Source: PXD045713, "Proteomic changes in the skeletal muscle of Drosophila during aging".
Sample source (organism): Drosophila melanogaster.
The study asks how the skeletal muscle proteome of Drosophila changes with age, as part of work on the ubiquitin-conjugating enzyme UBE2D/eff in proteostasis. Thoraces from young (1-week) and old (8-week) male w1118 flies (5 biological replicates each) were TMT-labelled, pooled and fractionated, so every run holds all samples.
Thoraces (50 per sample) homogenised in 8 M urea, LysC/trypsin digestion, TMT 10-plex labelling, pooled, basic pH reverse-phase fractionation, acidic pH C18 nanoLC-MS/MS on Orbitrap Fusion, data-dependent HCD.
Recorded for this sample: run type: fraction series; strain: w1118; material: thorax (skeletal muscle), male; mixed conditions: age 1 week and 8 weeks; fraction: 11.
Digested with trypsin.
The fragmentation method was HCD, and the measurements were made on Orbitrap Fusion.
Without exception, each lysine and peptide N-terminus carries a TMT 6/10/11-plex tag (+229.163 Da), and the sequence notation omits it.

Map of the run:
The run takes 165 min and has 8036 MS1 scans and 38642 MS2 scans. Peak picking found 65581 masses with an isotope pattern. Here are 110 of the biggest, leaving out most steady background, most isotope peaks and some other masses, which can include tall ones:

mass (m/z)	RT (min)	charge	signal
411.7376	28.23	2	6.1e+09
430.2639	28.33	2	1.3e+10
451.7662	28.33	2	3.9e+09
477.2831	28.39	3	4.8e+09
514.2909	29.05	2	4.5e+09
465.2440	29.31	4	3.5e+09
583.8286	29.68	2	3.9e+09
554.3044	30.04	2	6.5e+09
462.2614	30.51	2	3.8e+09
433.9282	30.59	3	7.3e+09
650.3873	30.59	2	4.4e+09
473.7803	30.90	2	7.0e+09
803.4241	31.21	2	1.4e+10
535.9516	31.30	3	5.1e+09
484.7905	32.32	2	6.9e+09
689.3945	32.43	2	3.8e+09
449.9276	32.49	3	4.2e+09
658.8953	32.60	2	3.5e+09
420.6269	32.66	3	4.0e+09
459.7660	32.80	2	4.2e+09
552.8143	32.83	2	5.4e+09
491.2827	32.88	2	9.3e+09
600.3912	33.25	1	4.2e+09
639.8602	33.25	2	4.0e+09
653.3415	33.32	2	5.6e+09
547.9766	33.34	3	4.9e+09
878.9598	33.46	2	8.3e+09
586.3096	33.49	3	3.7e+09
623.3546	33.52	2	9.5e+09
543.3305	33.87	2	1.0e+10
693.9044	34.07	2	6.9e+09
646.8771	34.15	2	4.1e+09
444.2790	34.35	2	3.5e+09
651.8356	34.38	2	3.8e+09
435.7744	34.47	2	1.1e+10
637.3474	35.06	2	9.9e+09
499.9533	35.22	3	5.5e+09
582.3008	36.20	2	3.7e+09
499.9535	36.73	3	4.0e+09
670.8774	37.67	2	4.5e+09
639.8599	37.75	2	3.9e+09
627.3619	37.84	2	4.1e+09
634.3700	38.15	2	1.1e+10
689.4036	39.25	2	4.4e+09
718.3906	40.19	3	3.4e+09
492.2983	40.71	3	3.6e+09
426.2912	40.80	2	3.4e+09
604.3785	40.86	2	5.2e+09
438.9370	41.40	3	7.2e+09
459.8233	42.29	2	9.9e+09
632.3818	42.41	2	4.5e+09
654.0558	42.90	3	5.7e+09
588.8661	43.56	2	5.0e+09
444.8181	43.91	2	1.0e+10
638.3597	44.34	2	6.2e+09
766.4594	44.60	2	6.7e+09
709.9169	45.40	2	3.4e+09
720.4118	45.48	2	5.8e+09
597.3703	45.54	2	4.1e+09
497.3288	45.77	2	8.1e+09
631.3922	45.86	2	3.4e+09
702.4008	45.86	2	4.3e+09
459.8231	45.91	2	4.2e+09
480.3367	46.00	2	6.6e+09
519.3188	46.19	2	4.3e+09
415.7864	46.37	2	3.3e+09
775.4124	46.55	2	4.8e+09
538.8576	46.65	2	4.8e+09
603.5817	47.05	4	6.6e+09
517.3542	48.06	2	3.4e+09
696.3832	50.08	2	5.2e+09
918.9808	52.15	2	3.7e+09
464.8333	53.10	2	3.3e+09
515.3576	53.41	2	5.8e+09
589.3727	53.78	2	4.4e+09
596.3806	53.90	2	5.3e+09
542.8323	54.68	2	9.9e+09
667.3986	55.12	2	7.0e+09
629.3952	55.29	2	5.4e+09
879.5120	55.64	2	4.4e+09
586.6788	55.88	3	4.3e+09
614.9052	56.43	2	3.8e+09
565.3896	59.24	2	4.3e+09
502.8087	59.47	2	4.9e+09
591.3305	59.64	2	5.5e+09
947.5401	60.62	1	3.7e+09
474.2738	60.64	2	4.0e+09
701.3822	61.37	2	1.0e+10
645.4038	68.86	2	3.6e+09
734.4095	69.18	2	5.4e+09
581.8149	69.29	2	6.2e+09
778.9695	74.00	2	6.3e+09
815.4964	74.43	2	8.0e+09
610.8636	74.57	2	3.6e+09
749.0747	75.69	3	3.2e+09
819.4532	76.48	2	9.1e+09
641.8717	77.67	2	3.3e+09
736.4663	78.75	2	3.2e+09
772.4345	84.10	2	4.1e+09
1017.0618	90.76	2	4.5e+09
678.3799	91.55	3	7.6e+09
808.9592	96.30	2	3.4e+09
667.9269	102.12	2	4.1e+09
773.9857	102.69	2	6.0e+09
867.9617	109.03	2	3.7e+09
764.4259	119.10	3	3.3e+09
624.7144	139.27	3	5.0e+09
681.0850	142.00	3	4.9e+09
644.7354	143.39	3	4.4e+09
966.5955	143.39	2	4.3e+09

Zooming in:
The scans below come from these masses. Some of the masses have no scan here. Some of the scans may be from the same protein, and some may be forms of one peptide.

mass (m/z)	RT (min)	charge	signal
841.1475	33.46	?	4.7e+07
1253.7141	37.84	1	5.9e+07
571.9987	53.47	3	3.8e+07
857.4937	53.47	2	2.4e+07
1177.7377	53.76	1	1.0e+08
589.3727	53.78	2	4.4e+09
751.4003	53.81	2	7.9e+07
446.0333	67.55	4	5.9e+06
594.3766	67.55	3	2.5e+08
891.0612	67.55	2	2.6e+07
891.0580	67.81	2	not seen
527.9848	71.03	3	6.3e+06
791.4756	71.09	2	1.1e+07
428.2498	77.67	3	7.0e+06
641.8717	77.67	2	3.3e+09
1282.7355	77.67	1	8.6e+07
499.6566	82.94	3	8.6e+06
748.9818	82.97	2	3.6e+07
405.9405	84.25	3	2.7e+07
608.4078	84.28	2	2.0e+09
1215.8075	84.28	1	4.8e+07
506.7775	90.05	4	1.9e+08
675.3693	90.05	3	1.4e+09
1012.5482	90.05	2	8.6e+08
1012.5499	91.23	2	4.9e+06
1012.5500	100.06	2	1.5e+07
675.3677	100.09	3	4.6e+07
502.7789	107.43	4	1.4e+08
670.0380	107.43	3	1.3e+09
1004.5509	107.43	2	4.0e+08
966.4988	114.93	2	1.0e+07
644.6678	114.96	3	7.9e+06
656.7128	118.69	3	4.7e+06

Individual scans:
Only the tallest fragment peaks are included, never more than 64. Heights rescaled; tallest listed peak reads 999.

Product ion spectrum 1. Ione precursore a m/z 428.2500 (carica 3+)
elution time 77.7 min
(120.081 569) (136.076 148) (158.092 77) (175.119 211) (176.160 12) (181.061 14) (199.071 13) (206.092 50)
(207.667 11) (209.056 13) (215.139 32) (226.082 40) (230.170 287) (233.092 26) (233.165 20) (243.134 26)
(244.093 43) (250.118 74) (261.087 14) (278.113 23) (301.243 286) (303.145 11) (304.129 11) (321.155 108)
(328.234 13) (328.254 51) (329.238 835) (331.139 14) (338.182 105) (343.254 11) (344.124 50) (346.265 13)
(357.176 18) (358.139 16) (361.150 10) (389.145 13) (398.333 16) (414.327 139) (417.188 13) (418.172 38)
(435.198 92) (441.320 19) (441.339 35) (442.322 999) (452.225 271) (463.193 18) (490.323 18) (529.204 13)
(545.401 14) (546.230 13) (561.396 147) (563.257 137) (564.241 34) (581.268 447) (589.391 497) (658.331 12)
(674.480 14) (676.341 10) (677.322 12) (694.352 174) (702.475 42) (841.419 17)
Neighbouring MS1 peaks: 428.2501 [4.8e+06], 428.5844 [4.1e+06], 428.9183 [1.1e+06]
Proposed sequence: VIFLENYR (confidence 0.99)
From: Glycogen phosphorylase (Glyp, Q9XTL9)
Marked peaks:
| m/z | ion |
|---|---|
| 120.081 | imm. F |
| 136.076 | imm. Y |
| 158.092 | y1-NH3 |
| 175.119 | y1 |
| 215.139 | int. LE-CO |
| 226.082 | int. EN-H2O |
| 230.170 | intact tag |
| 243.134 | int. LE |
| 244.093 | int. EN |
| 250.118 | int. NY-CO |
| 278.113 | int. NY |
| 301.243 | a1 |
| 321.155 | y2-NH3 |
| 329.238 | b1 |
| 338.182 | y2 |
| 357.176 | int. LEN |
| 414.327 | a2 |
| 435.198 | y3-NH3 |
| 442.322 | b2 |
| 452.225 | y3 |
| 561.396 | a3 |
| 563.257 | y4-H2O |
| 564.241 | y4-NH3 |
| 581.268 | y4 |
| 589.391 | b3 |
| 674.480 | a4 |
| 676.341 | y5-H2O |
| 677.322 | y5-NH3 |
| 694.352 | y5 |
| 702.475 | b4 |
| 841.419 | y6 |

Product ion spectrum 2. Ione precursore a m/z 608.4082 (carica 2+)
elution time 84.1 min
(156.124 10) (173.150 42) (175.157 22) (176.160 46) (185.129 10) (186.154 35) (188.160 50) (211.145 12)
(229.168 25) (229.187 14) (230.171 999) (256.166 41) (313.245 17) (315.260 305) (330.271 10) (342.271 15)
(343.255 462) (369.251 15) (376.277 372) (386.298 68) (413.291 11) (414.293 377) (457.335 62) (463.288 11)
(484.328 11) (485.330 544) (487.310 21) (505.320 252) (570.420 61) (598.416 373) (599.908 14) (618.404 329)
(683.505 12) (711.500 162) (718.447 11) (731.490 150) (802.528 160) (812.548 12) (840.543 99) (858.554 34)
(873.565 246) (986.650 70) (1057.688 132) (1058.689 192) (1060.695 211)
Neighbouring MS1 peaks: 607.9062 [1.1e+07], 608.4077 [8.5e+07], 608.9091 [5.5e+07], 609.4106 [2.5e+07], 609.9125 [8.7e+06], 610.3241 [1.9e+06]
Proposed sequence: LAAILEK (confidence 0.85); alternatively IAALLEK (confidence 0.10)
The I/L forms fit the peaks equally well.
From: Glycogen phosphorylase (Glyp, Q9XTL9)
Marked peaks under the best match:
| m/z | ion |
|---|---|
| 185.129 | int. AI |
| 230.171 | intact tag |
| 256.166 | int. AAI |
| 315.260 | a1 |
| 343.255 | b1 |
| 369.251 | int. AAIL |
| 376.277 | y1 |
| 386.298 | a2 |
| 414.293 | b2 |
| 457.335 | a3 |
| 485.330 | b3 |
| 487.310 | y2-H2O |
| 505.320 | y2 |
| 570.420 | a4 |
| 598.416 | b4 |
| 618.404 | y3 |
| 683.505 | a5 |
| 711.500 | b5 |
| 731.490 | y4 |
| 802.528 | y5 |
| 812.548 | a6 |
| 840.543 | b6 |
| 873.565 | y6 |

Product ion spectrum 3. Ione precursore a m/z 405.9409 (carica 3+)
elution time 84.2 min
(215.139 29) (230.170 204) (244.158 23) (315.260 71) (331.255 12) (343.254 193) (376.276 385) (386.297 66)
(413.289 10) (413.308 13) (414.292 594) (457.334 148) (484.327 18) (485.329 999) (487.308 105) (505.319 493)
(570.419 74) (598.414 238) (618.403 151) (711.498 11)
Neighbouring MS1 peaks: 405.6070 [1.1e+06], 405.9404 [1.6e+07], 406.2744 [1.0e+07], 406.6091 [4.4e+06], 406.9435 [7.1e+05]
Same neutral mass as scan 2, at another charge and at about the same time. Shared peaks include scan 2's b1, b2, b3, b4, b5, y1, y2 and y3.
Proposed sequence: LAAILEK (confidence 0.85); alternatively IAALLEK (confidence 0.10)
The I/L forms fit the peaks equally well.
From: Glycogen phosphorylase (Glyp, Q9XTL9)
Marked peaks under the best match:
| m/z | ion |
|---|---|
| 230.170 | intact tag |
| 244.158 | y2-H2O(2+) |
| 315.260 | a1 |
| 343.254 | b1 |
| 376.276 | y1 |
| 386.297 | a2 |
| 414.292 | b2 |
| 457.334 | a3 |
| 485.329 | b3 |
| 487.308 | y2-H2O |
| 505.319 | y2 |
| 570.419 | a4 |
| 598.414 | b4 |
| 618.403 | y3 |
| 711.498 | b5 |

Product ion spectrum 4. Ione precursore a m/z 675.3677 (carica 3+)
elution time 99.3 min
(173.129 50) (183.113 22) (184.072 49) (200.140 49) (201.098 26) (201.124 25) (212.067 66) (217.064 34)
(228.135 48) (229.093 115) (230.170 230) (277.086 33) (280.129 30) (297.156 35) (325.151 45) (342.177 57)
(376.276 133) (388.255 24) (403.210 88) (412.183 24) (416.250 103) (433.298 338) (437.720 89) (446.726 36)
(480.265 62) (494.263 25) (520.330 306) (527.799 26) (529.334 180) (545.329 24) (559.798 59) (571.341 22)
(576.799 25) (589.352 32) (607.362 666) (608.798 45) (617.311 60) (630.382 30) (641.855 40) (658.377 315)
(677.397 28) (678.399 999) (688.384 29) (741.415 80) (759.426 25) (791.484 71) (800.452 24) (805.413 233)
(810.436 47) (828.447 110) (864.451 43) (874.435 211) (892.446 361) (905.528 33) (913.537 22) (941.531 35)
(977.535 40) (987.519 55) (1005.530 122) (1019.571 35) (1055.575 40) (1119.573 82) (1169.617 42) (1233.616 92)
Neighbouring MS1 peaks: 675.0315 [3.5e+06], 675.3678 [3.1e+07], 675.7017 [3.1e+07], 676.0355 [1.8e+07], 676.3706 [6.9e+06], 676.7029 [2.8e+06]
Proposed sequence: WLEM[Oxidation]SINNIASSGK (confidence 0.99)
From: Glycogen phosphorylase (Glyp, Q9XTL9)
Marked peaks:
| m/z | ion |
|---|---|
| 173.129 | int. SI-CO |
| 183.113 | int. SI-H2O |
| 200.140 | int. IN-CO |
| 201.098 | int. NN-CO |
| 201.124 | int. SI |
| 228.135 | int. IN |
| 229.093 | int. NN |
| 230.170 | intact tag |
| 277.086 | int. EM[Oxidation] |
| 342.177 | int. INN |
| 376.276 | y1 |
| 388.255 | a1 |
| 416.250 | b1 |
| 433.298 | y2 |
| 520.330 | y3 |
| 529.334 | b2 |
| 589.352 | y4-H2O |
| 607.362 | y4 |
| 630.382 | a3 |
| 658.377 | b3 |
| 678.399 | y5 |
| 741.415 | b4-CH4SO |
| 791.484 | y6 |
| 805.413 | b4 |
| 828.447 | b5-CH4SO |
| 864.451 | a5 |
| 874.435 | b5-H2O |
| 892.446 | b5 |
| 905.528 | y7 |
| 941.531 | b6-CH4SO |
| 977.535 | a6 |
| 987.519 | b6-H2O |
| 1005.530 | b6 |
| 1019.571 | y8 |
| 1055.575 | b7-CH4SO |
| 1119.573 | b7 |
| 1169.617 | b8-CH4SO |
| 1233.616 | b8 |

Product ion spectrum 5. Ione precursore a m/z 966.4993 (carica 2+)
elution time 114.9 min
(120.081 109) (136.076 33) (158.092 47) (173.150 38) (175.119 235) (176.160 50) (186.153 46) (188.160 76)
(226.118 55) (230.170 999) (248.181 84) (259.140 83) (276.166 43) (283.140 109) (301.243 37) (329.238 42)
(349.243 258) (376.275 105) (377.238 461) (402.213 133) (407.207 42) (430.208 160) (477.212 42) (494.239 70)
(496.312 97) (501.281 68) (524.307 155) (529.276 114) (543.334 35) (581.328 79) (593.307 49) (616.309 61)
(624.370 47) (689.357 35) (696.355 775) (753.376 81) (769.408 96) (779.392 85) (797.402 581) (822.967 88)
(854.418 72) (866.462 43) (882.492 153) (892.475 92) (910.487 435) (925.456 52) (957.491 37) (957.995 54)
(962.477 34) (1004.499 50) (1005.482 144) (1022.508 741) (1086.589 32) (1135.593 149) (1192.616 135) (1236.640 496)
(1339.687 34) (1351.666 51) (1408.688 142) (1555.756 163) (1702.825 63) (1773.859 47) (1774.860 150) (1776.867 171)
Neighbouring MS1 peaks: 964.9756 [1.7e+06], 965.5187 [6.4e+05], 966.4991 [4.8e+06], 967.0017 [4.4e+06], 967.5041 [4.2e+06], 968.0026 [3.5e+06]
Proposed sequence: FFGDTIPAGGFVSMTR (confidence 0.99)
From: Uncharacterized protein, isoform B (CT19744, A0A0B4K6I6)
Marked peaks:
| m/z | ion |
|---|---|
| 120.081 | imm. F |
| 158.092 | y1-NH3 |
| 175.119 | y1 |
| 226.118 | int. PAG |
| 230.170 | intact tag |
| 259.140 | y2-NH3 |
| 276.166 | y2 |
| 283.140 | int. PAGG |
| 349.243 | a1 |
| 377.238 | b1 |
| 407.207 | y3 |
| 430.208 | int. PAGGF |
| 477.212 | y4-NH3 |
| 494.239 | y4 |
| 496.312 | a2 |
| 524.307 | b2 |
| 529.276 | int. PAGGFV |
| 581.328 | b3 |
| 593.307 | y5 |
| 696.355 | b4 |
| 769.408 | a5 |
| 779.392 | b5-H2O |
| 797.402 | b5 |
| 854.418 | y8 |
| 882.492 | a6 |
| 892.475 | b6-H2O |
| 910.487 | b6 |
| 925.456 | y9 |
| 957.491 | p-H2O(2+) |
| 957.995 | p-H2O(2+)+i |
| 1004.499 | y10-H2O |
| 1005.482 | y10-NH3 |
| 1022.508 | y10 |
| 1135.593 | b9 |
| 1192.616 | b10 |
| 1236.640 | y12 |
| 1339.687 | b11 |
| 1351.666 | y13 |
| 1408.688 | y14 |
| 1555.756 | y15 |

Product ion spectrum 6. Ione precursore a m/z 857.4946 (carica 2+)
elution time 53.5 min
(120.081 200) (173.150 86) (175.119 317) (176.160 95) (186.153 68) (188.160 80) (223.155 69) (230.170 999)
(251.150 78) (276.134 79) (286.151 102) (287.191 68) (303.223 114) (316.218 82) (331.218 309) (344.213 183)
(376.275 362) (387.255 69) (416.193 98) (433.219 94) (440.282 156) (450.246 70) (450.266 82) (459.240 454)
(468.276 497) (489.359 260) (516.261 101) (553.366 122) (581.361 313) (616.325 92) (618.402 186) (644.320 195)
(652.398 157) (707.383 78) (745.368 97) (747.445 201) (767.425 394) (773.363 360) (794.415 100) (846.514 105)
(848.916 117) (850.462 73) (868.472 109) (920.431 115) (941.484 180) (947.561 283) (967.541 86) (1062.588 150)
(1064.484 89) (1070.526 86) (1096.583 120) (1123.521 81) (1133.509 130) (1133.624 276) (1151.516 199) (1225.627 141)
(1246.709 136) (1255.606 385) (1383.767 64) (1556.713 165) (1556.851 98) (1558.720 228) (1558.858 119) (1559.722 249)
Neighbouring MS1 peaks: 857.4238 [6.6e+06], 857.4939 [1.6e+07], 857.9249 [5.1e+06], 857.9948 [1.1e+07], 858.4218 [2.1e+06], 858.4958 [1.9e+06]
Proposed sequence: THLADTVEELK (confidence 0.99)
From: Peripheral plasma membrane protein CASK (CASK, Q24210)
Marked peaks:
| m/z | ion |
|---|---|
| 223.155 | int. HL-CO |
| 230.170 | intact tag |
| 251.150 | int. HL |
| 303.223 | a1 |
| 331.218 | b1 |
| 376.275 | y1 |
| 440.282 | a2 |
| 450.266 | b2-H2O |
| 468.276 | b2 |
| 489.359 | y2 |
| 553.366 | a3 |
| 581.361 | b3 |
| 618.402 | y3 |
| 652.398 | b4 |
| 747.445 | y4 |
| 767.425 | b5 |
| 846.514 | y5 |
| 850.462 | b6-H2O |
| 868.472 | b6 |
| 947.561 | y6 |
| 967.541 | b7 |
| 1062.588 | y7 |
| 1096.583 | b8 |
| 1133.624 | y8 |
| 1225.627 | b9 |
| 1246.709 | y9 |
| 1383.767 | y10 |

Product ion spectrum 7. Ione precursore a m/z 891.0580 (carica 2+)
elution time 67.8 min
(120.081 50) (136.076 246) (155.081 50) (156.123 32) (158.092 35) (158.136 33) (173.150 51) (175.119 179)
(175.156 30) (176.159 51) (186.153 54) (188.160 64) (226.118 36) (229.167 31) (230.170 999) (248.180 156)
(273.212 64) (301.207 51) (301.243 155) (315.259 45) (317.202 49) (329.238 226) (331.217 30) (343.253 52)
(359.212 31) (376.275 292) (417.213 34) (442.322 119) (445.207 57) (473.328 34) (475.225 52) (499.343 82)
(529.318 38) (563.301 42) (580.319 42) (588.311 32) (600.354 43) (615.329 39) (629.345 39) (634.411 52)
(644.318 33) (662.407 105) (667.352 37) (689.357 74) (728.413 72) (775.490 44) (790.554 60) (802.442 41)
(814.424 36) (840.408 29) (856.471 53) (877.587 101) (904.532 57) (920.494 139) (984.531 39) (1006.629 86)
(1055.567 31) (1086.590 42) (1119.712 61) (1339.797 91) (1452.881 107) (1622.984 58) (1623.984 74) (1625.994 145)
Proposed sequence: VLGYIESGKK (confidence 0.99)
From: Uncharacterized protein, isoform B (CT19744, A0A0B4K6I6)
Marked peaks:
| m/z | ion |
|---|---|
| 136.076 | imm. Y |
| 230.170 | intact tag |
| 301.243 | a1 |
| 329.238 | b1 |
| 376.275 | y1 |
| 442.322 | b2 |
| 499.343 | b3 |
| 634.411 | a4 |
| 662.407 | b4 |
| 775.490 | b5 |
| 790.554 | y3 |
| 877.587 | y4 |
| 904.532 | b6 |
| 1006.629 | y5 |
| 1119.712 | y6 |
| 1339.797 | y8 |
| 1452.881 | y9 |

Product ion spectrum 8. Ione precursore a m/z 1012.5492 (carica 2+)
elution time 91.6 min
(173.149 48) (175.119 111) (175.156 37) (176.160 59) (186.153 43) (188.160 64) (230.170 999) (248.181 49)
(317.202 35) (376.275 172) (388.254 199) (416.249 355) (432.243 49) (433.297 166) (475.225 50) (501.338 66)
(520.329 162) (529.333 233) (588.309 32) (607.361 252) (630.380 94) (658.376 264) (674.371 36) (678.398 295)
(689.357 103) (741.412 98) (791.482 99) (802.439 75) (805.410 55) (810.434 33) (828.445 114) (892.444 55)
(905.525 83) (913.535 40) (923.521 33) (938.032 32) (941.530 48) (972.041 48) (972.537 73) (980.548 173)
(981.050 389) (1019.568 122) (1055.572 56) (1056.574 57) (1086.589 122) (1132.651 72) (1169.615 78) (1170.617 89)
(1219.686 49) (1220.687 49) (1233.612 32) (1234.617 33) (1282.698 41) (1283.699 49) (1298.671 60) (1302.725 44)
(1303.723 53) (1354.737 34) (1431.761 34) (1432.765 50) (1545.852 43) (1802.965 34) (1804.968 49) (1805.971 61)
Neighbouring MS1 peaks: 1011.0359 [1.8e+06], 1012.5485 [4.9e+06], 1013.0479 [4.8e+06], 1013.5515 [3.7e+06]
Same neutral mass as scan 4, at another charge, but 8 min earlier. Shared peaks include that scan's y1, y2, y3, y4, y5, y6, y7 and y8.
Proposed sequence: WLEM[Oxidation]SINNIASSGK (confidence 0.99)
From: Glycogen phosphorylase (Glyp, Q9XTL9)
Marked peaks:
| m/z | ion |
|---|---|
| 230.170 | intact tag |
| 376.275 | y1 |
| 388.254 | a1 |
| 416.249 | b1 |
| 433.297 | y2 |
| 501.338 | a2 |
| 520.329 | y3 |
| 529.333 | b2 |
| 607.361 | y4 |
| 630.380 | a3 |
| 658.376 | b3 |
| 678.398 | y5 |
| 741.412 | b4-CH4SO |
| 791.482 | y6 |
| 805.410 | b4 |
| 828.445 | b5-CH4SO |
| 892.444 | b5 |
| 905.525 | y7 |
| 941.530 | b6-CH4SO |
| 980.548 | p-CH4SO(2+) |
| 981.050 | p-CH4SO(2+)+i |
| 1019.568 | y8 |
| 1055.572 | b7-CH4SO |
| 1056.574 | b7-CH4SO+i |
| 1132.651 | y9 |
| 1169.615 | b8-CH4SO |
| 1170.617 | b8-CH4SO+i |
| 1219.686 | y10 |
| 1220.687 | y10+i |
| 1233.612 | b8 |
| 1234.617 | b8+i |
| 1282.698 | b9-CH4SO |
| 1283.699 | b9-CH4SO+i |
| 1302.725 | y11-CH4SO |
| 1303.723 | y11-CH4SO+i |
| 1431.761 | y12-CH4SO |
| 1432.765 | y12-CH4SO+i |

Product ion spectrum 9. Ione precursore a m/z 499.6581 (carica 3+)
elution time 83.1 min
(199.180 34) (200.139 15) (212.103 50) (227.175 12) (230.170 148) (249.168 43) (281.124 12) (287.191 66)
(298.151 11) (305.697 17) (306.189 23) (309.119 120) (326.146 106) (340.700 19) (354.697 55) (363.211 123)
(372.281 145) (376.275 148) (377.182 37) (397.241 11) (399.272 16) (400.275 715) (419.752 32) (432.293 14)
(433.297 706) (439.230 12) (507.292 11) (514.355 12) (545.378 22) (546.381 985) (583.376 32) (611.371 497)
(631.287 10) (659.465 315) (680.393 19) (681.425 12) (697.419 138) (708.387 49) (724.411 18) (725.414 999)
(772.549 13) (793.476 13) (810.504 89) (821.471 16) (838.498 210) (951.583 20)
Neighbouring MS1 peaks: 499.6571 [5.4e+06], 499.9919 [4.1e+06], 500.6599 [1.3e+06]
Proposed sequence: GIPNNLILGK (confidence 0.99)
From: Multiprotein bridging factor 1, isoform E (mbf1, M9PFR6)
Marked peaks:
| m/z | ion |
|---|---|
| 199.180 | int. LI-CO |
| 212.103 | int. PN |
| 227.175 | int. LI |
| 230.170 | intact tag |
| 287.191 | b1 |
| 326.146 | int. PNN |
| 372.281 | a2 |
| 376.275 | y1 |
| 400.275 | b2 |
| 433.297 | y2 |
| 439.230 | int. IPNN |
| 546.381 | y3 |
| 583.376 | a4 |
| 611.371 | b4 |
| 659.465 | y4 |
| 697.419 | a5 |
| 708.387 | b5-NH3 |
| 725.414 | b5 |
| 772.549 | y5 |
| 810.504 | a6 |
| 821.471 | b6-NH3 |
| 838.498 | b6 |
| 951.583 | b7 |

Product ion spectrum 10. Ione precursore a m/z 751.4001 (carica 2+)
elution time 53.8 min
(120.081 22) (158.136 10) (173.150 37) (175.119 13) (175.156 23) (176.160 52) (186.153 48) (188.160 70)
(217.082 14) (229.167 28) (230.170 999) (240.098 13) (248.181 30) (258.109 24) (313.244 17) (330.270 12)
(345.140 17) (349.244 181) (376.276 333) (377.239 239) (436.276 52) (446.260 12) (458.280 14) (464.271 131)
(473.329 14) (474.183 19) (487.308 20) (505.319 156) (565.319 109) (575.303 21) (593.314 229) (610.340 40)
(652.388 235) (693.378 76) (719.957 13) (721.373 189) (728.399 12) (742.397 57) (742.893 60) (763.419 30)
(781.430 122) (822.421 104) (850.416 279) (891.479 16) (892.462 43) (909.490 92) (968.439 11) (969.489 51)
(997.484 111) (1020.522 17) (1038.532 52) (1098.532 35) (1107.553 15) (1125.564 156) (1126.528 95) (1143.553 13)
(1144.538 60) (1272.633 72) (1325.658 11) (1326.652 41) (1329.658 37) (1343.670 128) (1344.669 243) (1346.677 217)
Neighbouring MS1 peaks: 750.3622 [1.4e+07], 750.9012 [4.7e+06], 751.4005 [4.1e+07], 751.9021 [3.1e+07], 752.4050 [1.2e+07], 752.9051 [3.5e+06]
Proposed sequence: FSEQEFEK (confidence 0.99)
From: GDP-Man:Man(3)GlcNAc(2)-PP-Dol alpha-1,2-mannosyltransferase (Alg11, Q9VP06)
Marked peaks:
| m/z | ion |
|---|---|
| 120.081 | imm. F |
| 217.082 | int. SE |
| 230.170 | intact tag |
| 240.098 | int. EQ-H2O |
| 258.109 | int. EQ |
| 345.140 | int. SEQ |
| 349.244 | a1 |
| 376.276 | y1 |
| 377.239 | b1 |
| 436.276 | a2 |
| 446.260 | b2-H2O |
| 464.271 | b2 |
| 474.183 | int. SEQE |
| 487.308 | y2-H2O |
| 505.319 | y2 |
| 565.319 | a3 |
| 575.303 | b3-H2O |
| 593.314 | b3 |
| 652.388 | y3 |
| 693.378 | a4 |
| 721.373 | b4 |
| 742.397 | p-H2O(2+) |
| 742.893 | p-NH3(2+) |
| 763.419 | y4-H2O |
| 781.430 | y4 |
| 822.421 | a5 |
| 850.416 | b5 |
| 891.479 | y5-H2O |
| 892.462 | y5-NH3 |
| 909.490 | y5 |
| 969.489 | a6 |
| 997.484 | b6 |
| 1020.522 | y6-H2O |
| 1038.532 | y6 |
| 1098.532 | a7 |
| 1107.553 | y7-H2O |
| 1125.564 | y7 |
| 1126.528 | b7 |

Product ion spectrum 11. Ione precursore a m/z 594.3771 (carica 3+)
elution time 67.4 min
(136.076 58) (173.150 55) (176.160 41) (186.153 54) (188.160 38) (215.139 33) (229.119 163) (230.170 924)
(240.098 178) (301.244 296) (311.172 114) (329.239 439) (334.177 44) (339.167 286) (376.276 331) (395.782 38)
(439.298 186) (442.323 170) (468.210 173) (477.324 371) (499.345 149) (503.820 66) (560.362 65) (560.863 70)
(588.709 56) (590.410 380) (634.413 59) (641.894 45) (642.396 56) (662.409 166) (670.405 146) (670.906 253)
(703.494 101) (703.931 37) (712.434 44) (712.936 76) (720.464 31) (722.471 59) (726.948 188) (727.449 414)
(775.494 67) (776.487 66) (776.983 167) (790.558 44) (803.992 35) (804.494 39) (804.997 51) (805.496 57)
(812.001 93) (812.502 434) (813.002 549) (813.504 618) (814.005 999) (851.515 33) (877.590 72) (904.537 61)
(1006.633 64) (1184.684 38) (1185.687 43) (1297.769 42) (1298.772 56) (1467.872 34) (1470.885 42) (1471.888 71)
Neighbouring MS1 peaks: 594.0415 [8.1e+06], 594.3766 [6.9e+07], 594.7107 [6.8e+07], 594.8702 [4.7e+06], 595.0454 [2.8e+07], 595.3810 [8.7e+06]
Same neutral mass as scan 7, at another charge and at about the same time. The peaks in common include scan 7's b3, b4, b5, b6, y1, y3, y4 and y5.
Proposed sequence: VLGYIESGKK (confidence 0.99)
From: Uncharacterized protein, isoform B (CT19744, A0A0B4K6I6)
Marked peaks:
| m/z | ion |
|---|---|
| 136.076 | imm. Y |
| 230.170 | intact tag |
| 301.244 | a1 |
| 329.239 | b1 |
| 334.177 | int. LGY |
| 376.276 | y1 |
| 395.782 | y3(2+) |
| 439.298 | y4(2+) |
| 442.323 | b2 |
| 499.345 | b3 |
| 503.820 | y5(2+) |
| 560.362 | y6(2+) |
| 560.863 | y6(2+)+i |
| 634.413 | a4 |
| 641.894 | y7(2+) |
| 642.396 | y7(2+)+i |
| 662.409 | b4 |
| 670.405 | y8(2+) |
| 726.948 | y9(2+) |
| 775.494 | b5 |
| 790.558 | y3 |
| 877.590 | y4 |
| 904.537 | b6 |
| 1006.633 | y5 |

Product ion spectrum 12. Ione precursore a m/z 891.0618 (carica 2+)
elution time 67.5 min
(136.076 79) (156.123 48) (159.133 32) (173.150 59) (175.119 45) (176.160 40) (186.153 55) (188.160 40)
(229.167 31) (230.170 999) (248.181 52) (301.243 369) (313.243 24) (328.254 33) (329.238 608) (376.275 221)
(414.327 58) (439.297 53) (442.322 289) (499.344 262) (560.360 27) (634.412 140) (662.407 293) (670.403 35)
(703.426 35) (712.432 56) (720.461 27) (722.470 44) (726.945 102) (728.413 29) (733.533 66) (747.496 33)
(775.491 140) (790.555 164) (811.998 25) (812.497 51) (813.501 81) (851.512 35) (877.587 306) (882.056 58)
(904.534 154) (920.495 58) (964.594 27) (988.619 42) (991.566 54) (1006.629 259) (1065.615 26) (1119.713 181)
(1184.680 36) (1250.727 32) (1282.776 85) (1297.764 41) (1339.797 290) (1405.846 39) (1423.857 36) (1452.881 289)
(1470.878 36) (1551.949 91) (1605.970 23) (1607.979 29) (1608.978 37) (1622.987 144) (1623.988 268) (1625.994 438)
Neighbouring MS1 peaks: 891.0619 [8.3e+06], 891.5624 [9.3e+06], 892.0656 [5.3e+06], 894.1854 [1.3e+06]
Same neutral mass as scan 11, at another charge and at about the same time. The peaks in common include that scan's b6, y1, y3, y4, y5, y6(2+), y8(2+) and y9(2+).
Proposed sequence: VLGYIESGKK (confidence 0.99)
From: Uncharacterized protein, isoform B (CT19744, A0A0B4K6I6)
Marked peaks:
| m/z | ion |
|---|---|
| 136.076 | imm. Y |
| 230.170 | intact tag |
| 301.243 | a1 |
| 329.238 | b1 |
| 376.275 | y1 |
| 414.327 | a2 |
| 442.322 | b2 |
| 499.344 | b3 |
| 560.360 | y6(2+) |
| 634.412 | a4 |
| 662.407 | b4 |
| 670.403 | y8(2+) |
| 703.426 | b9(2+) |
| 726.945 | y9(2+) |
| 733.533 | y2 |
| 747.496 | a5 |
| 775.491 | b5 |
| 790.555 | y3 |
| 877.587 | y4 |
| 882.056 | p-H2O(2+) |
| 904.534 | b6 |
| 988.619 | y5-H2O |
| 991.566 | b7 |
| 1006.629 | y5 |
| 1119.713 | y6 |
| 1282.776 | y7 |
| 1339.797 | y8 |
| 1405.846 | b9 |
| 1452.881 | y9 |

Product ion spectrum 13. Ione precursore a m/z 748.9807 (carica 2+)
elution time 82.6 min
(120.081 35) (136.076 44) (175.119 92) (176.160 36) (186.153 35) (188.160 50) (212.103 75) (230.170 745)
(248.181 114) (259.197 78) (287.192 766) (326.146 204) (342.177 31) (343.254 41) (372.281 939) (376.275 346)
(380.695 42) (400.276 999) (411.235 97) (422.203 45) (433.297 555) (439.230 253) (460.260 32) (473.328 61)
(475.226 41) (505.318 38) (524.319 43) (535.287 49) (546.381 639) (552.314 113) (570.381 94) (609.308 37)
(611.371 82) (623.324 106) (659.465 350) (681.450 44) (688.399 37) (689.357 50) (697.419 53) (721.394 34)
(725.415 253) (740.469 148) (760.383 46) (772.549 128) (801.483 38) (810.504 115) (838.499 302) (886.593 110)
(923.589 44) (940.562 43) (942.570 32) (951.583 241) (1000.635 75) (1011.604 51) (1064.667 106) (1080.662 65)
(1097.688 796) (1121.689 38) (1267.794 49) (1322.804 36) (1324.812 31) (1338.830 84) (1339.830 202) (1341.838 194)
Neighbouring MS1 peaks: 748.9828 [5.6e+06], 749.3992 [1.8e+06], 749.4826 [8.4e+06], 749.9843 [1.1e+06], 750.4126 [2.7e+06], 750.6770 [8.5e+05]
Same neutral mass as scan 9, in a different charge state and at about the same time. The peaks in common include that scan's b5, b6, b7, y1, y2, y3, y4 and y5.
Proposed sequence: GIPNNLILGK (confidence 0.99)
From: Multiprotein bridging factor 1, isoform E (mbf1, M9PFR6)
Marked peaks:
| m/z | ion |
|---|---|
| 212.103 | int. PN |
| 230.170 | intact tag |
| 259.197 | a1 |
| 287.192 | b1 |
| 326.146 | int. PNN |
| 342.177 | int. NNL |
| 372.281 | a2 |
| 376.275 | y1 |
| 400.276 | b2 |
| 433.297 | y2 |
| 439.230 | int. IPNN |
| 546.381 | y3 |
| 552.314 | int. PNNLI |
| 611.371 | b4 |
| 659.465 | y4 |
| 697.419 | a5 |
| 725.415 | b5 |
| 740.469 | p-NH3(2+) |
| 772.549 | y5 |
| 810.504 | a6 |
| 838.499 | b6 |
| 886.593 | y6 |
| 923.589 | a7 |
| 951.583 | b7 |
| 1000.635 | y7 |
| 1064.667 | b8 |
| 1080.662 | y8-NH3 |
| 1097.688 | y8 |
| 1121.689 | b9 |

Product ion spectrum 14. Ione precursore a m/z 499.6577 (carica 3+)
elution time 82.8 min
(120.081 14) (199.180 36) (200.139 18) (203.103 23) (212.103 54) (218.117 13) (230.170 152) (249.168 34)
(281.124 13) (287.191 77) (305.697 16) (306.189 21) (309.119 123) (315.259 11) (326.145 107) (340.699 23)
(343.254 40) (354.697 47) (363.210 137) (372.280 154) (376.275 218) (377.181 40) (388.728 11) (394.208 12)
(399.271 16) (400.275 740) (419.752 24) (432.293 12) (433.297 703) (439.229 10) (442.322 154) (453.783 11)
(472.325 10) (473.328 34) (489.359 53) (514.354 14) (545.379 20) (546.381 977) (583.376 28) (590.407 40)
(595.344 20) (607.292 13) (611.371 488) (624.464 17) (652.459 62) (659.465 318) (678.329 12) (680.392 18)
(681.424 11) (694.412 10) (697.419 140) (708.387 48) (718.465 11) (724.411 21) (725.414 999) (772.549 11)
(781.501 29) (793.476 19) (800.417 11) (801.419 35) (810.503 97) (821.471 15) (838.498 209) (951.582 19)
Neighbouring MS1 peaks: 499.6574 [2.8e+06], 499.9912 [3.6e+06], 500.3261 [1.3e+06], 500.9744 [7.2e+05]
Same precursor as scan 9 and at about the same time. Shared peaks include scan 9's b5, b6, b7, y1, y2, y3, y4 and y5.
Proposed sequence: GIPNNLILGK (confidence 0.99)
From: Multiprotein bridging factor 1, isoform E (mbf1, M9PFR6)
Marked peaks:
| m/z | ion |
|---|---|
| 212.103 | int. PN |
| 230.170 | intact tag |
| 287.191 | b1 |
| 326.145 | int. PNN |
| 372.280 | a2 |
| 376.275 | y1 |
| 400.275 | b2 |
| 433.297 | y2 |
| 439.229 | int. IPNN |
| 546.381 | y3 |
| 583.376 | a4 |
| 611.371 | b4 |
| 659.465 | y4 |
| 697.419 | a5 |
| 708.387 | b5-NH3 |
| 725.414 | b5 |
| 772.549 | y5 |
| 810.503 | a6 |
| 821.471 | b6-NH3 |
| 838.498 | b6 |
| 951.582 | b7 |

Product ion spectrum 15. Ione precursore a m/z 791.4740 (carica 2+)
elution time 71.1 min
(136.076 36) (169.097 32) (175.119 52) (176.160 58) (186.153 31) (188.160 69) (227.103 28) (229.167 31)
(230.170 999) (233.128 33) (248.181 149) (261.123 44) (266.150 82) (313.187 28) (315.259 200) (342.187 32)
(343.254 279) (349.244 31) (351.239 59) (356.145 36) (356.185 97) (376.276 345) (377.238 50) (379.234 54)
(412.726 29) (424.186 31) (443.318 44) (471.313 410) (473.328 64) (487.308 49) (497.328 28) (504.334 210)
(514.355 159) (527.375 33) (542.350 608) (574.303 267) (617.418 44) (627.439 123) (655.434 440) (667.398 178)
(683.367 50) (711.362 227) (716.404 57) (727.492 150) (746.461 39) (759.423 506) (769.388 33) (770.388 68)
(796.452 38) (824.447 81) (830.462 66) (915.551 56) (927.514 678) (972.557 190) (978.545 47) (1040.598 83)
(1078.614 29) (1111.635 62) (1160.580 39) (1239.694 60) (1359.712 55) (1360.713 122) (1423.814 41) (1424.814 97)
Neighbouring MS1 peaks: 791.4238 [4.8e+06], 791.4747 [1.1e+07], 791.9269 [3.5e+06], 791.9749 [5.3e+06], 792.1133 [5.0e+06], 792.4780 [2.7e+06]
Proposed sequence: IQALPYYQK (confidence 0.99)
From: Glutathione S transferase E11, isoform A (GstE11, Q7JVZ8)
Marked peaks:
| m/z | ion |
|---|---|
| 136.076 | imm. Y |
| 230.170 | intact tag |
| 233.128 | int. PY-CO |
| 261.123 | int. PY |
| 313.187 | int. QAL |
| 315.259 | a1 |
| 343.254 | b1 |
| 376.276 | y1 |
| 424.186 | int. PYY |
| 443.318 | a2 |
| 471.313 | b2 |
| 487.308 | y2-NH3 |
| 504.334 | y2 |
| 514.355 | a3 |
| 542.350 | b3 |
| 627.439 | a4 |
| 655.434 | b4 |
| 667.398 | y3 |
| 830.462 | y4 |
| 915.551 | b6 |
| 927.514 | y5 |
| 1040.598 | y6 |
| 1078.614 | b7 |
| 1111.635 | y7 |
| 1239.694 | y8 |

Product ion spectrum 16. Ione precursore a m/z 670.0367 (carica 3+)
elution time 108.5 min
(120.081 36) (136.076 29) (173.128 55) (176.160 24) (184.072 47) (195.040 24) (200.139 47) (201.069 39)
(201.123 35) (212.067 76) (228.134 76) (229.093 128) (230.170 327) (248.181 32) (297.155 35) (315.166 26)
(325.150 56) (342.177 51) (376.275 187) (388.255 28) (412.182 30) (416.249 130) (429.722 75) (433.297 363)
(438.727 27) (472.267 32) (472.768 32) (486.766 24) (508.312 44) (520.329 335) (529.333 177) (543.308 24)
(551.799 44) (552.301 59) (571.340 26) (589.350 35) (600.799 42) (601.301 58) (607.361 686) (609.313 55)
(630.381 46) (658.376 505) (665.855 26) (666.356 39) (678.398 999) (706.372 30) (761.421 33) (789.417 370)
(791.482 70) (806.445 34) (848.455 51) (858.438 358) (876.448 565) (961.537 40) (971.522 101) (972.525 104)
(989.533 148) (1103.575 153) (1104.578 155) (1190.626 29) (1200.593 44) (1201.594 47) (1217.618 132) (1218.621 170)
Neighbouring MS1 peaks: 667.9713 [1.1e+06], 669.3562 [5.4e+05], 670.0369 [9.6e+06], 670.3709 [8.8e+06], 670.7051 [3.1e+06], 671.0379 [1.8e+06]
Against scan 4, this peptide measures about 15.99 Da lighter. Recurring here: scan 4's b2, b3, y1, y2, y3, y4, y5 and y6. Shifted by that mass: scan 4's b4 to 789.417, b5 to 876.448, b6 to 989.533, b7 to 1103.575, b8 to 1217.618.
Proposed sequence: WLEMSINNIASSGK (confidence 0.99)
From: Glycogen phosphorylase (Glyp, Q9XTL9)
Marked peaks:
| m/z | ion |
|---|---|
| 173.128 | int. SI-CO |
| 200.139 | int. IN-CO |
| 201.123 | int. SI |
| 228.134 | int. IN |
| 229.093 | int. NN |
| 230.170 | intact tag |
| 297.155 | int. SIN-H2O |
| 315.166 | int. SIN |
| 342.177 | int. INN |
| 376.275 | y1 |
| 388.255 | a1 |
| 416.249 | b1 |
| 433.297 | y2 |
| 520.329 | y3 |
| 529.333 | b2 |
| 589.350 | y4-H2O |
| 607.361 | y4 |
| 630.381 | a3 |
| 658.376 | b3 |
| 678.398 | y5 |
| 761.421 | a4 |
| 789.417 | b4 |
| 791.482 | y6 |
| 848.455 | a5 |
| 858.438 | b5-H2O |
| 876.448 | b5 |
| 961.537 | a6 |
| 971.522 | b6-H2O |
| 972.525 | b6-H2O+i |
| 989.533 | b6 |
| 1103.575 | b7 |
| 1104.578 | b7+i |
| 1200.593 | b8-NH3 |
| 1201.594 | b8-NH3+i |
| 1217.618 | b8 |
| 1218.621 | b8+i |

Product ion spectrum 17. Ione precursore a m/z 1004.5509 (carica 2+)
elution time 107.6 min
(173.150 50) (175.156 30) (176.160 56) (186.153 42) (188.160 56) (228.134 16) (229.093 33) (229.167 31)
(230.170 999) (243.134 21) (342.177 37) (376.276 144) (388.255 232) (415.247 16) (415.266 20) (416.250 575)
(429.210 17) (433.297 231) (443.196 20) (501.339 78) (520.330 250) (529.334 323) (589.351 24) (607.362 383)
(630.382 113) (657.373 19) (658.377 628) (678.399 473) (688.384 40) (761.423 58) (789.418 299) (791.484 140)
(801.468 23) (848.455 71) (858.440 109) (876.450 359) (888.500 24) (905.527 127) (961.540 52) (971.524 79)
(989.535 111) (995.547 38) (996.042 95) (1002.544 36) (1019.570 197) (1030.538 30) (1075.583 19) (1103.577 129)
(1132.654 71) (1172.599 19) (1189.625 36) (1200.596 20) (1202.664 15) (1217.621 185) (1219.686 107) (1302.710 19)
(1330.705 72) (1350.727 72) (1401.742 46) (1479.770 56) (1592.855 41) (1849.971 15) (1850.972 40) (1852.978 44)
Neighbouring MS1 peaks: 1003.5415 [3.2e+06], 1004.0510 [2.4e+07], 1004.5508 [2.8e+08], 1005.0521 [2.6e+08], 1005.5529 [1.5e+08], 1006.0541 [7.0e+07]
The same neutral mass as scan 16, at another charge. The peaks in common include scan 16's b7, b8, y1, y2, y3, y4, y5 and y6.
Proposed sequence: WLEMSINNIASSGK (confidence 0.99)
From: Glycogen phosphorylase (Glyp, Q9XTL9)
Marked peaks:
| m/z | ion |
|---|---|
| 228.134 | int. IN |
| 229.093 | int. NN |
| 230.170 | intact tag |
| 243.134 | int. LE |
| 342.177 | int. INN |
| 376.276 | y1 |
| 388.255 | a1 |
| 416.250 | b1 |
| 429.210 | int. SINN |
| 433.297 | y2 |
| 501.339 | a2 |
| 520.330 | y3 |
| 529.334 | b2 |
| 589.351 | y4-H2O |
| 607.362 | y4 |
| 630.382 | a3 |
| 658.377 | b3 |
| 678.399 | y5 |
| 761.423 | a4 |
| 789.418 | b4 |
| 791.484 | y6 |
| 848.455 | a5 |
| 858.440 | b5-H2O |
| 876.450 | b5 |
| 888.500 | y7-NH3 |
| 905.527 | y7 |
| 961.540 | a6 |
| 971.524 | b6-H2O |
| 989.535 | b6 |
| 995.547 | p-H2O(2+) |
| 996.042 | p-NH3(2+) |
| 1002.544 | y8-NH3 |
| 1019.570 | y8 |
| 1075.583 | a7 |
| 1103.577 | b7 |
| 1132.654 | y9 |
| 1189.625 | a8 |
| 1200.596 | b8-NH3 |
| 1202.664 | y10-NH3 |
| 1217.621 | b8 |
| 1219.686 | y10 |
| 1302.710 | a9 |
| 1330.705 | b9 |
| 1350.727 | y11 |
| 1401.742 | b10 |
| 1479.770 | y12 |
| 1592.855 | y13 |

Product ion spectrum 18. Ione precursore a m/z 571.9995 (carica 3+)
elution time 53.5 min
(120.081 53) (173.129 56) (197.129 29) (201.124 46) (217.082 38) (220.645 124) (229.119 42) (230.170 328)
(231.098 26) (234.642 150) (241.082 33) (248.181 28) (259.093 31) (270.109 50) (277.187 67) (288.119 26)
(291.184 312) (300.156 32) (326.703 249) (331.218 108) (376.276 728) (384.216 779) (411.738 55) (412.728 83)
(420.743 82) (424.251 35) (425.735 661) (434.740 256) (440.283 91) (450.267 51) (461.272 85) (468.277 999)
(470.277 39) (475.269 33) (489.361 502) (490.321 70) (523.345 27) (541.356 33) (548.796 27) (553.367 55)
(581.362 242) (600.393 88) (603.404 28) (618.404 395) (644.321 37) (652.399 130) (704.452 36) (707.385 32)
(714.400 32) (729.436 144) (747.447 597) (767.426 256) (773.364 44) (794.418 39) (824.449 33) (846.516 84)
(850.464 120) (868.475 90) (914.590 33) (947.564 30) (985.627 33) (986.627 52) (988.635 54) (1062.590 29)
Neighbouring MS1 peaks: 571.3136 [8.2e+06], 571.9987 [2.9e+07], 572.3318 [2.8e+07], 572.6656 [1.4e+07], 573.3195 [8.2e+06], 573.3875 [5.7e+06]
Same neutral mass as scan 6, at another charge and at about the same time. Shared peaks include scan 6's b6, y1, y2, y3, y4, y5, y6 and y7.
Proposed sequence: THLADTVEELK (confidence 0.99)
From: Peripheral plasma membrane protein CASK (CASK, Q24210)
Marked peaks:
| m/z | ion |
|---|---|
| 173.129 | int. TV-CO |
| 201.124 | int. TV |
| 217.082 | int. DT |
| 229.119 | int. VE |
| 230.170 | intact tag |
| 231.098 | int. EE-CO |
| 234.642 | b2(2+) |
| 241.082 | int. EE-H2O |
| 259.093 | int. EE |
| 270.109 | int. ADT-H2O |
| 288.119 | int. ADT |
| 291.184 | b3(2+) |
| 300.156 | int. LAD |
| 326.703 | b4(2+) |
| 331.218 | b1 |
| 376.276 | y1 |
| 384.216 | b5(2+) |
| 425.735 | b6-H2O(2+) |
| 434.740 | b6(2+) |
| 440.283 | a2 |
| 450.267 | b2-H2O |
| 468.277 | b2 |
| 475.269 | b7-H2O(2+) |
| 489.361 | y2 |
| 548.796 | b8(2+) |
| 553.367 | a3 |
| 581.362 | b3 |
| 600.393 | y3-H2O |
| 618.404 | y3 |
| 652.399 | b4 |
| 729.436 | y4-H2O |
| 747.447 | y4 |
| 767.426 | b5 |
| 846.516 | y5 |
| 850.464 | b6-H2O |
| 868.475 | b6 |
| 947.564 | y6 |
| 1062.590 | y7 |

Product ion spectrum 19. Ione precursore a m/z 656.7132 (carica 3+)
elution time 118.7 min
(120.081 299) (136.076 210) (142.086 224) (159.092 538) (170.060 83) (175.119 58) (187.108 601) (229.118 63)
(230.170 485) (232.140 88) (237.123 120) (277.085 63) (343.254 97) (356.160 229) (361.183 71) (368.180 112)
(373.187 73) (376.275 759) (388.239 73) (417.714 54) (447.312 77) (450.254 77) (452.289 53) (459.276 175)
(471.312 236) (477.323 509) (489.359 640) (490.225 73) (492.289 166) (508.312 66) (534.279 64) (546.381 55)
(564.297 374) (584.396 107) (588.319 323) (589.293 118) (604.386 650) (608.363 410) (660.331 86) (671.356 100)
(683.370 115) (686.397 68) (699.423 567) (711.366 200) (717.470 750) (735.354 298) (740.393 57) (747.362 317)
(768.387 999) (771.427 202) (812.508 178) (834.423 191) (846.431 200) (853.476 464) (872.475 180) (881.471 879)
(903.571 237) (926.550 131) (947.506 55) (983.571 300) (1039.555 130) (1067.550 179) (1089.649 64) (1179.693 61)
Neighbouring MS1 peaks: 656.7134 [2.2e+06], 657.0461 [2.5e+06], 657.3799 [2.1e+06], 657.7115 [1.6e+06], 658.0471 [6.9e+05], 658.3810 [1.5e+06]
Proposed sequence: LQIDLNGLTYMTK (confidence 0.99)
From: Chaperone Ric-8 (ric8a, Q9W358)
Marked peaks:
| m/z | ion |
|---|---|
| 136.076 | imm. Y |
| 230.170 | intact tag |
| 343.254 | b1 |
| 376.275 | y1 |
| 471.312 | b2 |
| 477.323 | y2 |
| 584.396 | b3 |
| 608.363 | y3 |
| 699.423 | b4 |
| 771.427 | y4 |
| 812.508 | b5 |
| 872.475 | y5 |
| 926.550 | b6 |
| 983.571 | b7 |
| 1179.693 | b9-H2O |

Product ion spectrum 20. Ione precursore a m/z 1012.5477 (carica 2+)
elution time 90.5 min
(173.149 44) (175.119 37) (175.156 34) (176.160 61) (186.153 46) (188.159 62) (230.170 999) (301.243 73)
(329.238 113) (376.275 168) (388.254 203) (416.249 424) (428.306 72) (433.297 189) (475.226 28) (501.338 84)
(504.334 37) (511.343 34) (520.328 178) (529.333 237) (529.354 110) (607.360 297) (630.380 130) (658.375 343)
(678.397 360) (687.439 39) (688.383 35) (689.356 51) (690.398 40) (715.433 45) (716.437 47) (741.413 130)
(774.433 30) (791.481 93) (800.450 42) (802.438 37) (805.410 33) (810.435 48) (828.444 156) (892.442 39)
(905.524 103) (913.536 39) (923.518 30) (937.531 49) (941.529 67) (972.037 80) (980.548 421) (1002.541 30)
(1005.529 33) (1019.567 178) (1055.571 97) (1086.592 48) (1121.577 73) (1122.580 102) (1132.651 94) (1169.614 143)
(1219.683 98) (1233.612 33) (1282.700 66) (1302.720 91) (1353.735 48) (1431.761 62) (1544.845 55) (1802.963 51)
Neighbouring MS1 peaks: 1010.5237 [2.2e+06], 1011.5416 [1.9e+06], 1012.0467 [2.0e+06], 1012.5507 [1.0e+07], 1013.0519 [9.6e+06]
Same neutral mass as scan 4, at another charge, but 9 min earlier. Recurring here: scan 4's y1, y2, y3, y4, y5, y6, y7 and y8.
Proposed sequence: WLEM[Oxidation]SINNIASSGK (confidence 0.99)
From: Glycogen phosphorylase (Glyp, Q9XTL9)
Marked peaks:
| m/z | ion |
|---|---|
| 230.170 | intact tag |
| 376.275 | y1 |
| 388.254 | a1 |
| 416.249 | b1 |
| 433.297 | y2 |
| 501.338 | a2 |
| 520.328 | y3 |
| 529.333 | b2 |
| 607.360 | y4 |
| 630.380 | a3 |
| 658.375 | b3 |
| 678.397 | y5 |
| 741.413 | b4-CH4SO |
| 791.481 | y6 |
| 805.410 | b4 |
| 828.444 | b5-CH4SO |
| 892.442 | b5 |
| 905.524 | y7 |
| 941.529 | b6-CH4SO |
| 980.548 | p-CH4SO(2+) |
| 1002.541 | y8-NH3 |
| 1005.529 | b6 |
| 1019.567 | y8 |
| 1055.571 | b7-CH4SO |
| 1132.651 | y9 |
| 1169.614 | b8-CH4SO |
| 1219.683 | y10 |
| 1233.612 | b8 |
| 1282.700 | b9-CH4SO |
| 1302.720 | y11-CH4SO |
| 1353.735 | b10-CH4SO |
| 1431.761 | y12-CH4SO |
| 1544.845 | y13-CH4SO |
Further peaks fit a co-eluting peptide: VVTWWPNGYGEQK (2+), giving b2 428.306, y2 504.334, b3 529.354, y4 690.398, b4 715.433, y8 1121.577

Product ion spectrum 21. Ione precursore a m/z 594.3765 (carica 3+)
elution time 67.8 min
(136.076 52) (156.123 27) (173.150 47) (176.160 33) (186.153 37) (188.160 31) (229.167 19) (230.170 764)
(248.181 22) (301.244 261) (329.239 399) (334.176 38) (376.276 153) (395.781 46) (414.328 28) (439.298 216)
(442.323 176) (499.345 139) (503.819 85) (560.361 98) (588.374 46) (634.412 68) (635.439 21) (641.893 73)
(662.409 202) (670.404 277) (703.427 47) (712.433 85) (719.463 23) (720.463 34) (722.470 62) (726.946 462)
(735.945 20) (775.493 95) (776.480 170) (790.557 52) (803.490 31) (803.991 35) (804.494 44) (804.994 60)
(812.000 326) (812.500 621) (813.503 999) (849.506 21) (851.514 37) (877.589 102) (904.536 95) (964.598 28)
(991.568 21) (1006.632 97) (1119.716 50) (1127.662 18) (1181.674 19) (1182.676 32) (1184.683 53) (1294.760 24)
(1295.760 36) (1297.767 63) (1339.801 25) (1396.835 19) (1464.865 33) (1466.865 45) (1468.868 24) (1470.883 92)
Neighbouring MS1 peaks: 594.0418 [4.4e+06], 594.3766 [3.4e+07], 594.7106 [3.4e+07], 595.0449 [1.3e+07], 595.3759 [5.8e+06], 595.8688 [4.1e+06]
Same neutral mass as scan 12, in a different charge state and at about the same time. The peaks in common include that scan's y3, y4, y5, y6, y6(2+), y8, y8(2+) and y9(2+).
Proposed sequence: VLGYIESGKK (confidence 0.99)
From: Uncharacterized protein, isoform B (CT19744, A0A0B4K6I6)
Marked peaks:
| m/z | ion |
|---|---|
| 136.076 | imm. Y |
| 230.170 | intact tag |
| 301.244 | a1 |
| 329.239 | b1 |
| 334.176 | int. LGY |
| 376.276 | y1 |
| 395.781 | y3(2+) |
| 414.328 | a2 |
| 439.298 | y4(2+) |
| 442.323 | b2 |
| 499.345 | b3 |
| 503.819 | y5(2+) |
| 560.361 | y6(2+) |
| 588.374 | p-H2O(3+) |
| 634.412 | a4 |
| 641.893 | y7(2+) |
| 662.409 | b4 |
| 670.404 | y8(2+) |
| 703.427 | b9(2+) |
| 726.946 | y9(2+) |
| 775.493 | b5 |
| 790.557 | y3 |
| 877.589 | y4 |
| 904.536 | b6 |
| 991.568 | b7 |
| 1006.632 | y5 |
| 1119.716 | y6 |
| 1339.801 | y8 |

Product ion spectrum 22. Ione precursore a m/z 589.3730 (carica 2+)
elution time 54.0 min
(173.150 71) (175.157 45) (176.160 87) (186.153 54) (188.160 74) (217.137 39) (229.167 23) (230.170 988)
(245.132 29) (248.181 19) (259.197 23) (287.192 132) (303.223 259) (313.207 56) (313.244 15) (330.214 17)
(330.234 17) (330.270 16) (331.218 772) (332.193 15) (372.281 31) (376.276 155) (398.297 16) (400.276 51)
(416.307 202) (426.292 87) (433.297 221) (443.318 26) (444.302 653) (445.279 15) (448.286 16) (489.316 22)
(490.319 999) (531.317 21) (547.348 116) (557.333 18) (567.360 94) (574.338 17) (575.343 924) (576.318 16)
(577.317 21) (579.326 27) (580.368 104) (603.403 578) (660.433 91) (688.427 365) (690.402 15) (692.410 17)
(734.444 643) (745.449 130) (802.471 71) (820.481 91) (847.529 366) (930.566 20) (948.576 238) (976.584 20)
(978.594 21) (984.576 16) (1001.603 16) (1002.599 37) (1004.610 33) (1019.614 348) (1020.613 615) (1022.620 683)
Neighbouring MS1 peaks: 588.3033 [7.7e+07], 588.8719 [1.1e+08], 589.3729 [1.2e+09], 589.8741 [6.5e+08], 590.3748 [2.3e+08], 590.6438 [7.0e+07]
Proposed sequence: TIMIGGK (confidence 0.99)
From: Glycogen phosphorylase (Glyp, Q9XTL9)
Marked peaks:
| m/z | ion |
|---|---|
| 217.137 | int. IM-CO |
| 230.170 | intact tag |
| 245.132 | int. IM |
| 303.223 | a1 |
| 331.218 | b1 |
| 376.276 | y1 |
| 416.307 | a2 |
| 426.292 | b2-H2O |
| 433.297 | y2 |
| 444.302 | b2 |
| 490.319 | y3 |
| 547.348 | a3 |
| 557.333 | b3-H2O |
| 575.343 | b3 |
| 580.368 | p-H2O(2+) |
| 603.403 | y4 |
| 660.433 | a4 |
| 688.427 | b4 |
| 734.444 | y5 |
| 745.449 | b5 |
| 802.471 | b6 |
| 847.529 | y6 |

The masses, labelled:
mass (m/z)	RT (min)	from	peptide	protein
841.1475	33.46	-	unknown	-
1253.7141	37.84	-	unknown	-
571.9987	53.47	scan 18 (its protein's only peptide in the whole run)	THLADTVEELK	CASK (rests on one peptide)
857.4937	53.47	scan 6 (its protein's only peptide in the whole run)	THLADTVEELK	CASK (rests on one peptide)
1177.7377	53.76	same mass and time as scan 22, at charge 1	TIMIGGK	Glyp
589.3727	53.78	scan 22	TIMIGGK	Glyp
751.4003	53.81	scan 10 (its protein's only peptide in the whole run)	FSEQEFEK	Alg11 (rests on one peptide)
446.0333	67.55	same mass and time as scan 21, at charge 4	VLGYIESGKK	Uncharacterized protein, isoform B (A0A0B4K6I6)
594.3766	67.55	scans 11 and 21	VLGYIESGKK	Uncharacterized protein, isoform B (A0A0B4K6I6)
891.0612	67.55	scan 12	VLGYIESGKK	Uncharacterized protein, isoform B (A0A0B4K6I6)
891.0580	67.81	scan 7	VLGYIESGKK	Uncharacterized protein, isoform B (A0A0B4K6I6)
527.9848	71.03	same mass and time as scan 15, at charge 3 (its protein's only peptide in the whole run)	IQALPYYQK	GstE11 (rests on one peptide)
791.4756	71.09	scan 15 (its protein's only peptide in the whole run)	IQALPYYQK	GstE11 (rests on one peptide)
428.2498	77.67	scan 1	VIFLENYR	Glyp
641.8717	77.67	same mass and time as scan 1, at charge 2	VIFLENYR	Glyp
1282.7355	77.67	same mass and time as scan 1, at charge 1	VIFLENYR	Glyp
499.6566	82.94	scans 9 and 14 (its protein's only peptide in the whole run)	GIPNNLILGK	mbf1 (rests on one peptide)
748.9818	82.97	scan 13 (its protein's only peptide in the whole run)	GIPNNLILGK	mbf1 (rests on one peptide)
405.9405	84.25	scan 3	LAAILEK	Glyp
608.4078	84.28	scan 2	LAAILEK	Glyp
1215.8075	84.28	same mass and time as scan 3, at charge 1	LAAILEK	Glyp
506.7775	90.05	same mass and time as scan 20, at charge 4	WLEM[Oxidation]SINNIASSGK	Glyp
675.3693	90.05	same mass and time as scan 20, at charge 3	WLEM[Oxidation]SINNIASSGK	Glyp
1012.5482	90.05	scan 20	WLEM[Oxidation]SINNIASSGK	Glyp
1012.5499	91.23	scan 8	WLEM[Oxidation]SINNIASSGK	Glyp
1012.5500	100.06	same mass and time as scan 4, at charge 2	WLEM[Oxidation]SINNIASSGK	Glyp
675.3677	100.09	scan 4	WLEM[Oxidation]SINNIASSGK	Glyp
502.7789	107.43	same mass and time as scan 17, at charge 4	WLEMSINNIASSGK	Glyp
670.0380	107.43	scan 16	WLEMSINNIASSGK	Glyp
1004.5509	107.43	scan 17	WLEMSINNIASSGK	Glyp
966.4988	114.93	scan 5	FFGDTIPAGGFVSMTR	Uncharacterized protein, isoform B (A0A0B4K6I6)
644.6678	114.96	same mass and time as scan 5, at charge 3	FFGDTIPAGGFVSMTR	Uncharacterized protein, isoform B (A0A0B4K6I6)
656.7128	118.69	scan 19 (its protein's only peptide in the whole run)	LQIDLNGLTYMTK	ric8a (rests on one peptide)

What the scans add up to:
- Scans 1, 2, 3, 4, 8, 16, 17, 20 and 22: 4 peptides of Glycogen phosphorylase (Glyp, Q9XTL9). These scans cover residues 546-552, 603-609, 643-650 and 798-811 of its 844 residues.
- Scans 5, 7, 11, 12 and 21: 2 peptides of Uncharacterized protein, isoform B (CT19744, A0A0B4K6I6). These scans cover residues 152-167 and 365-374 of its 508 residues.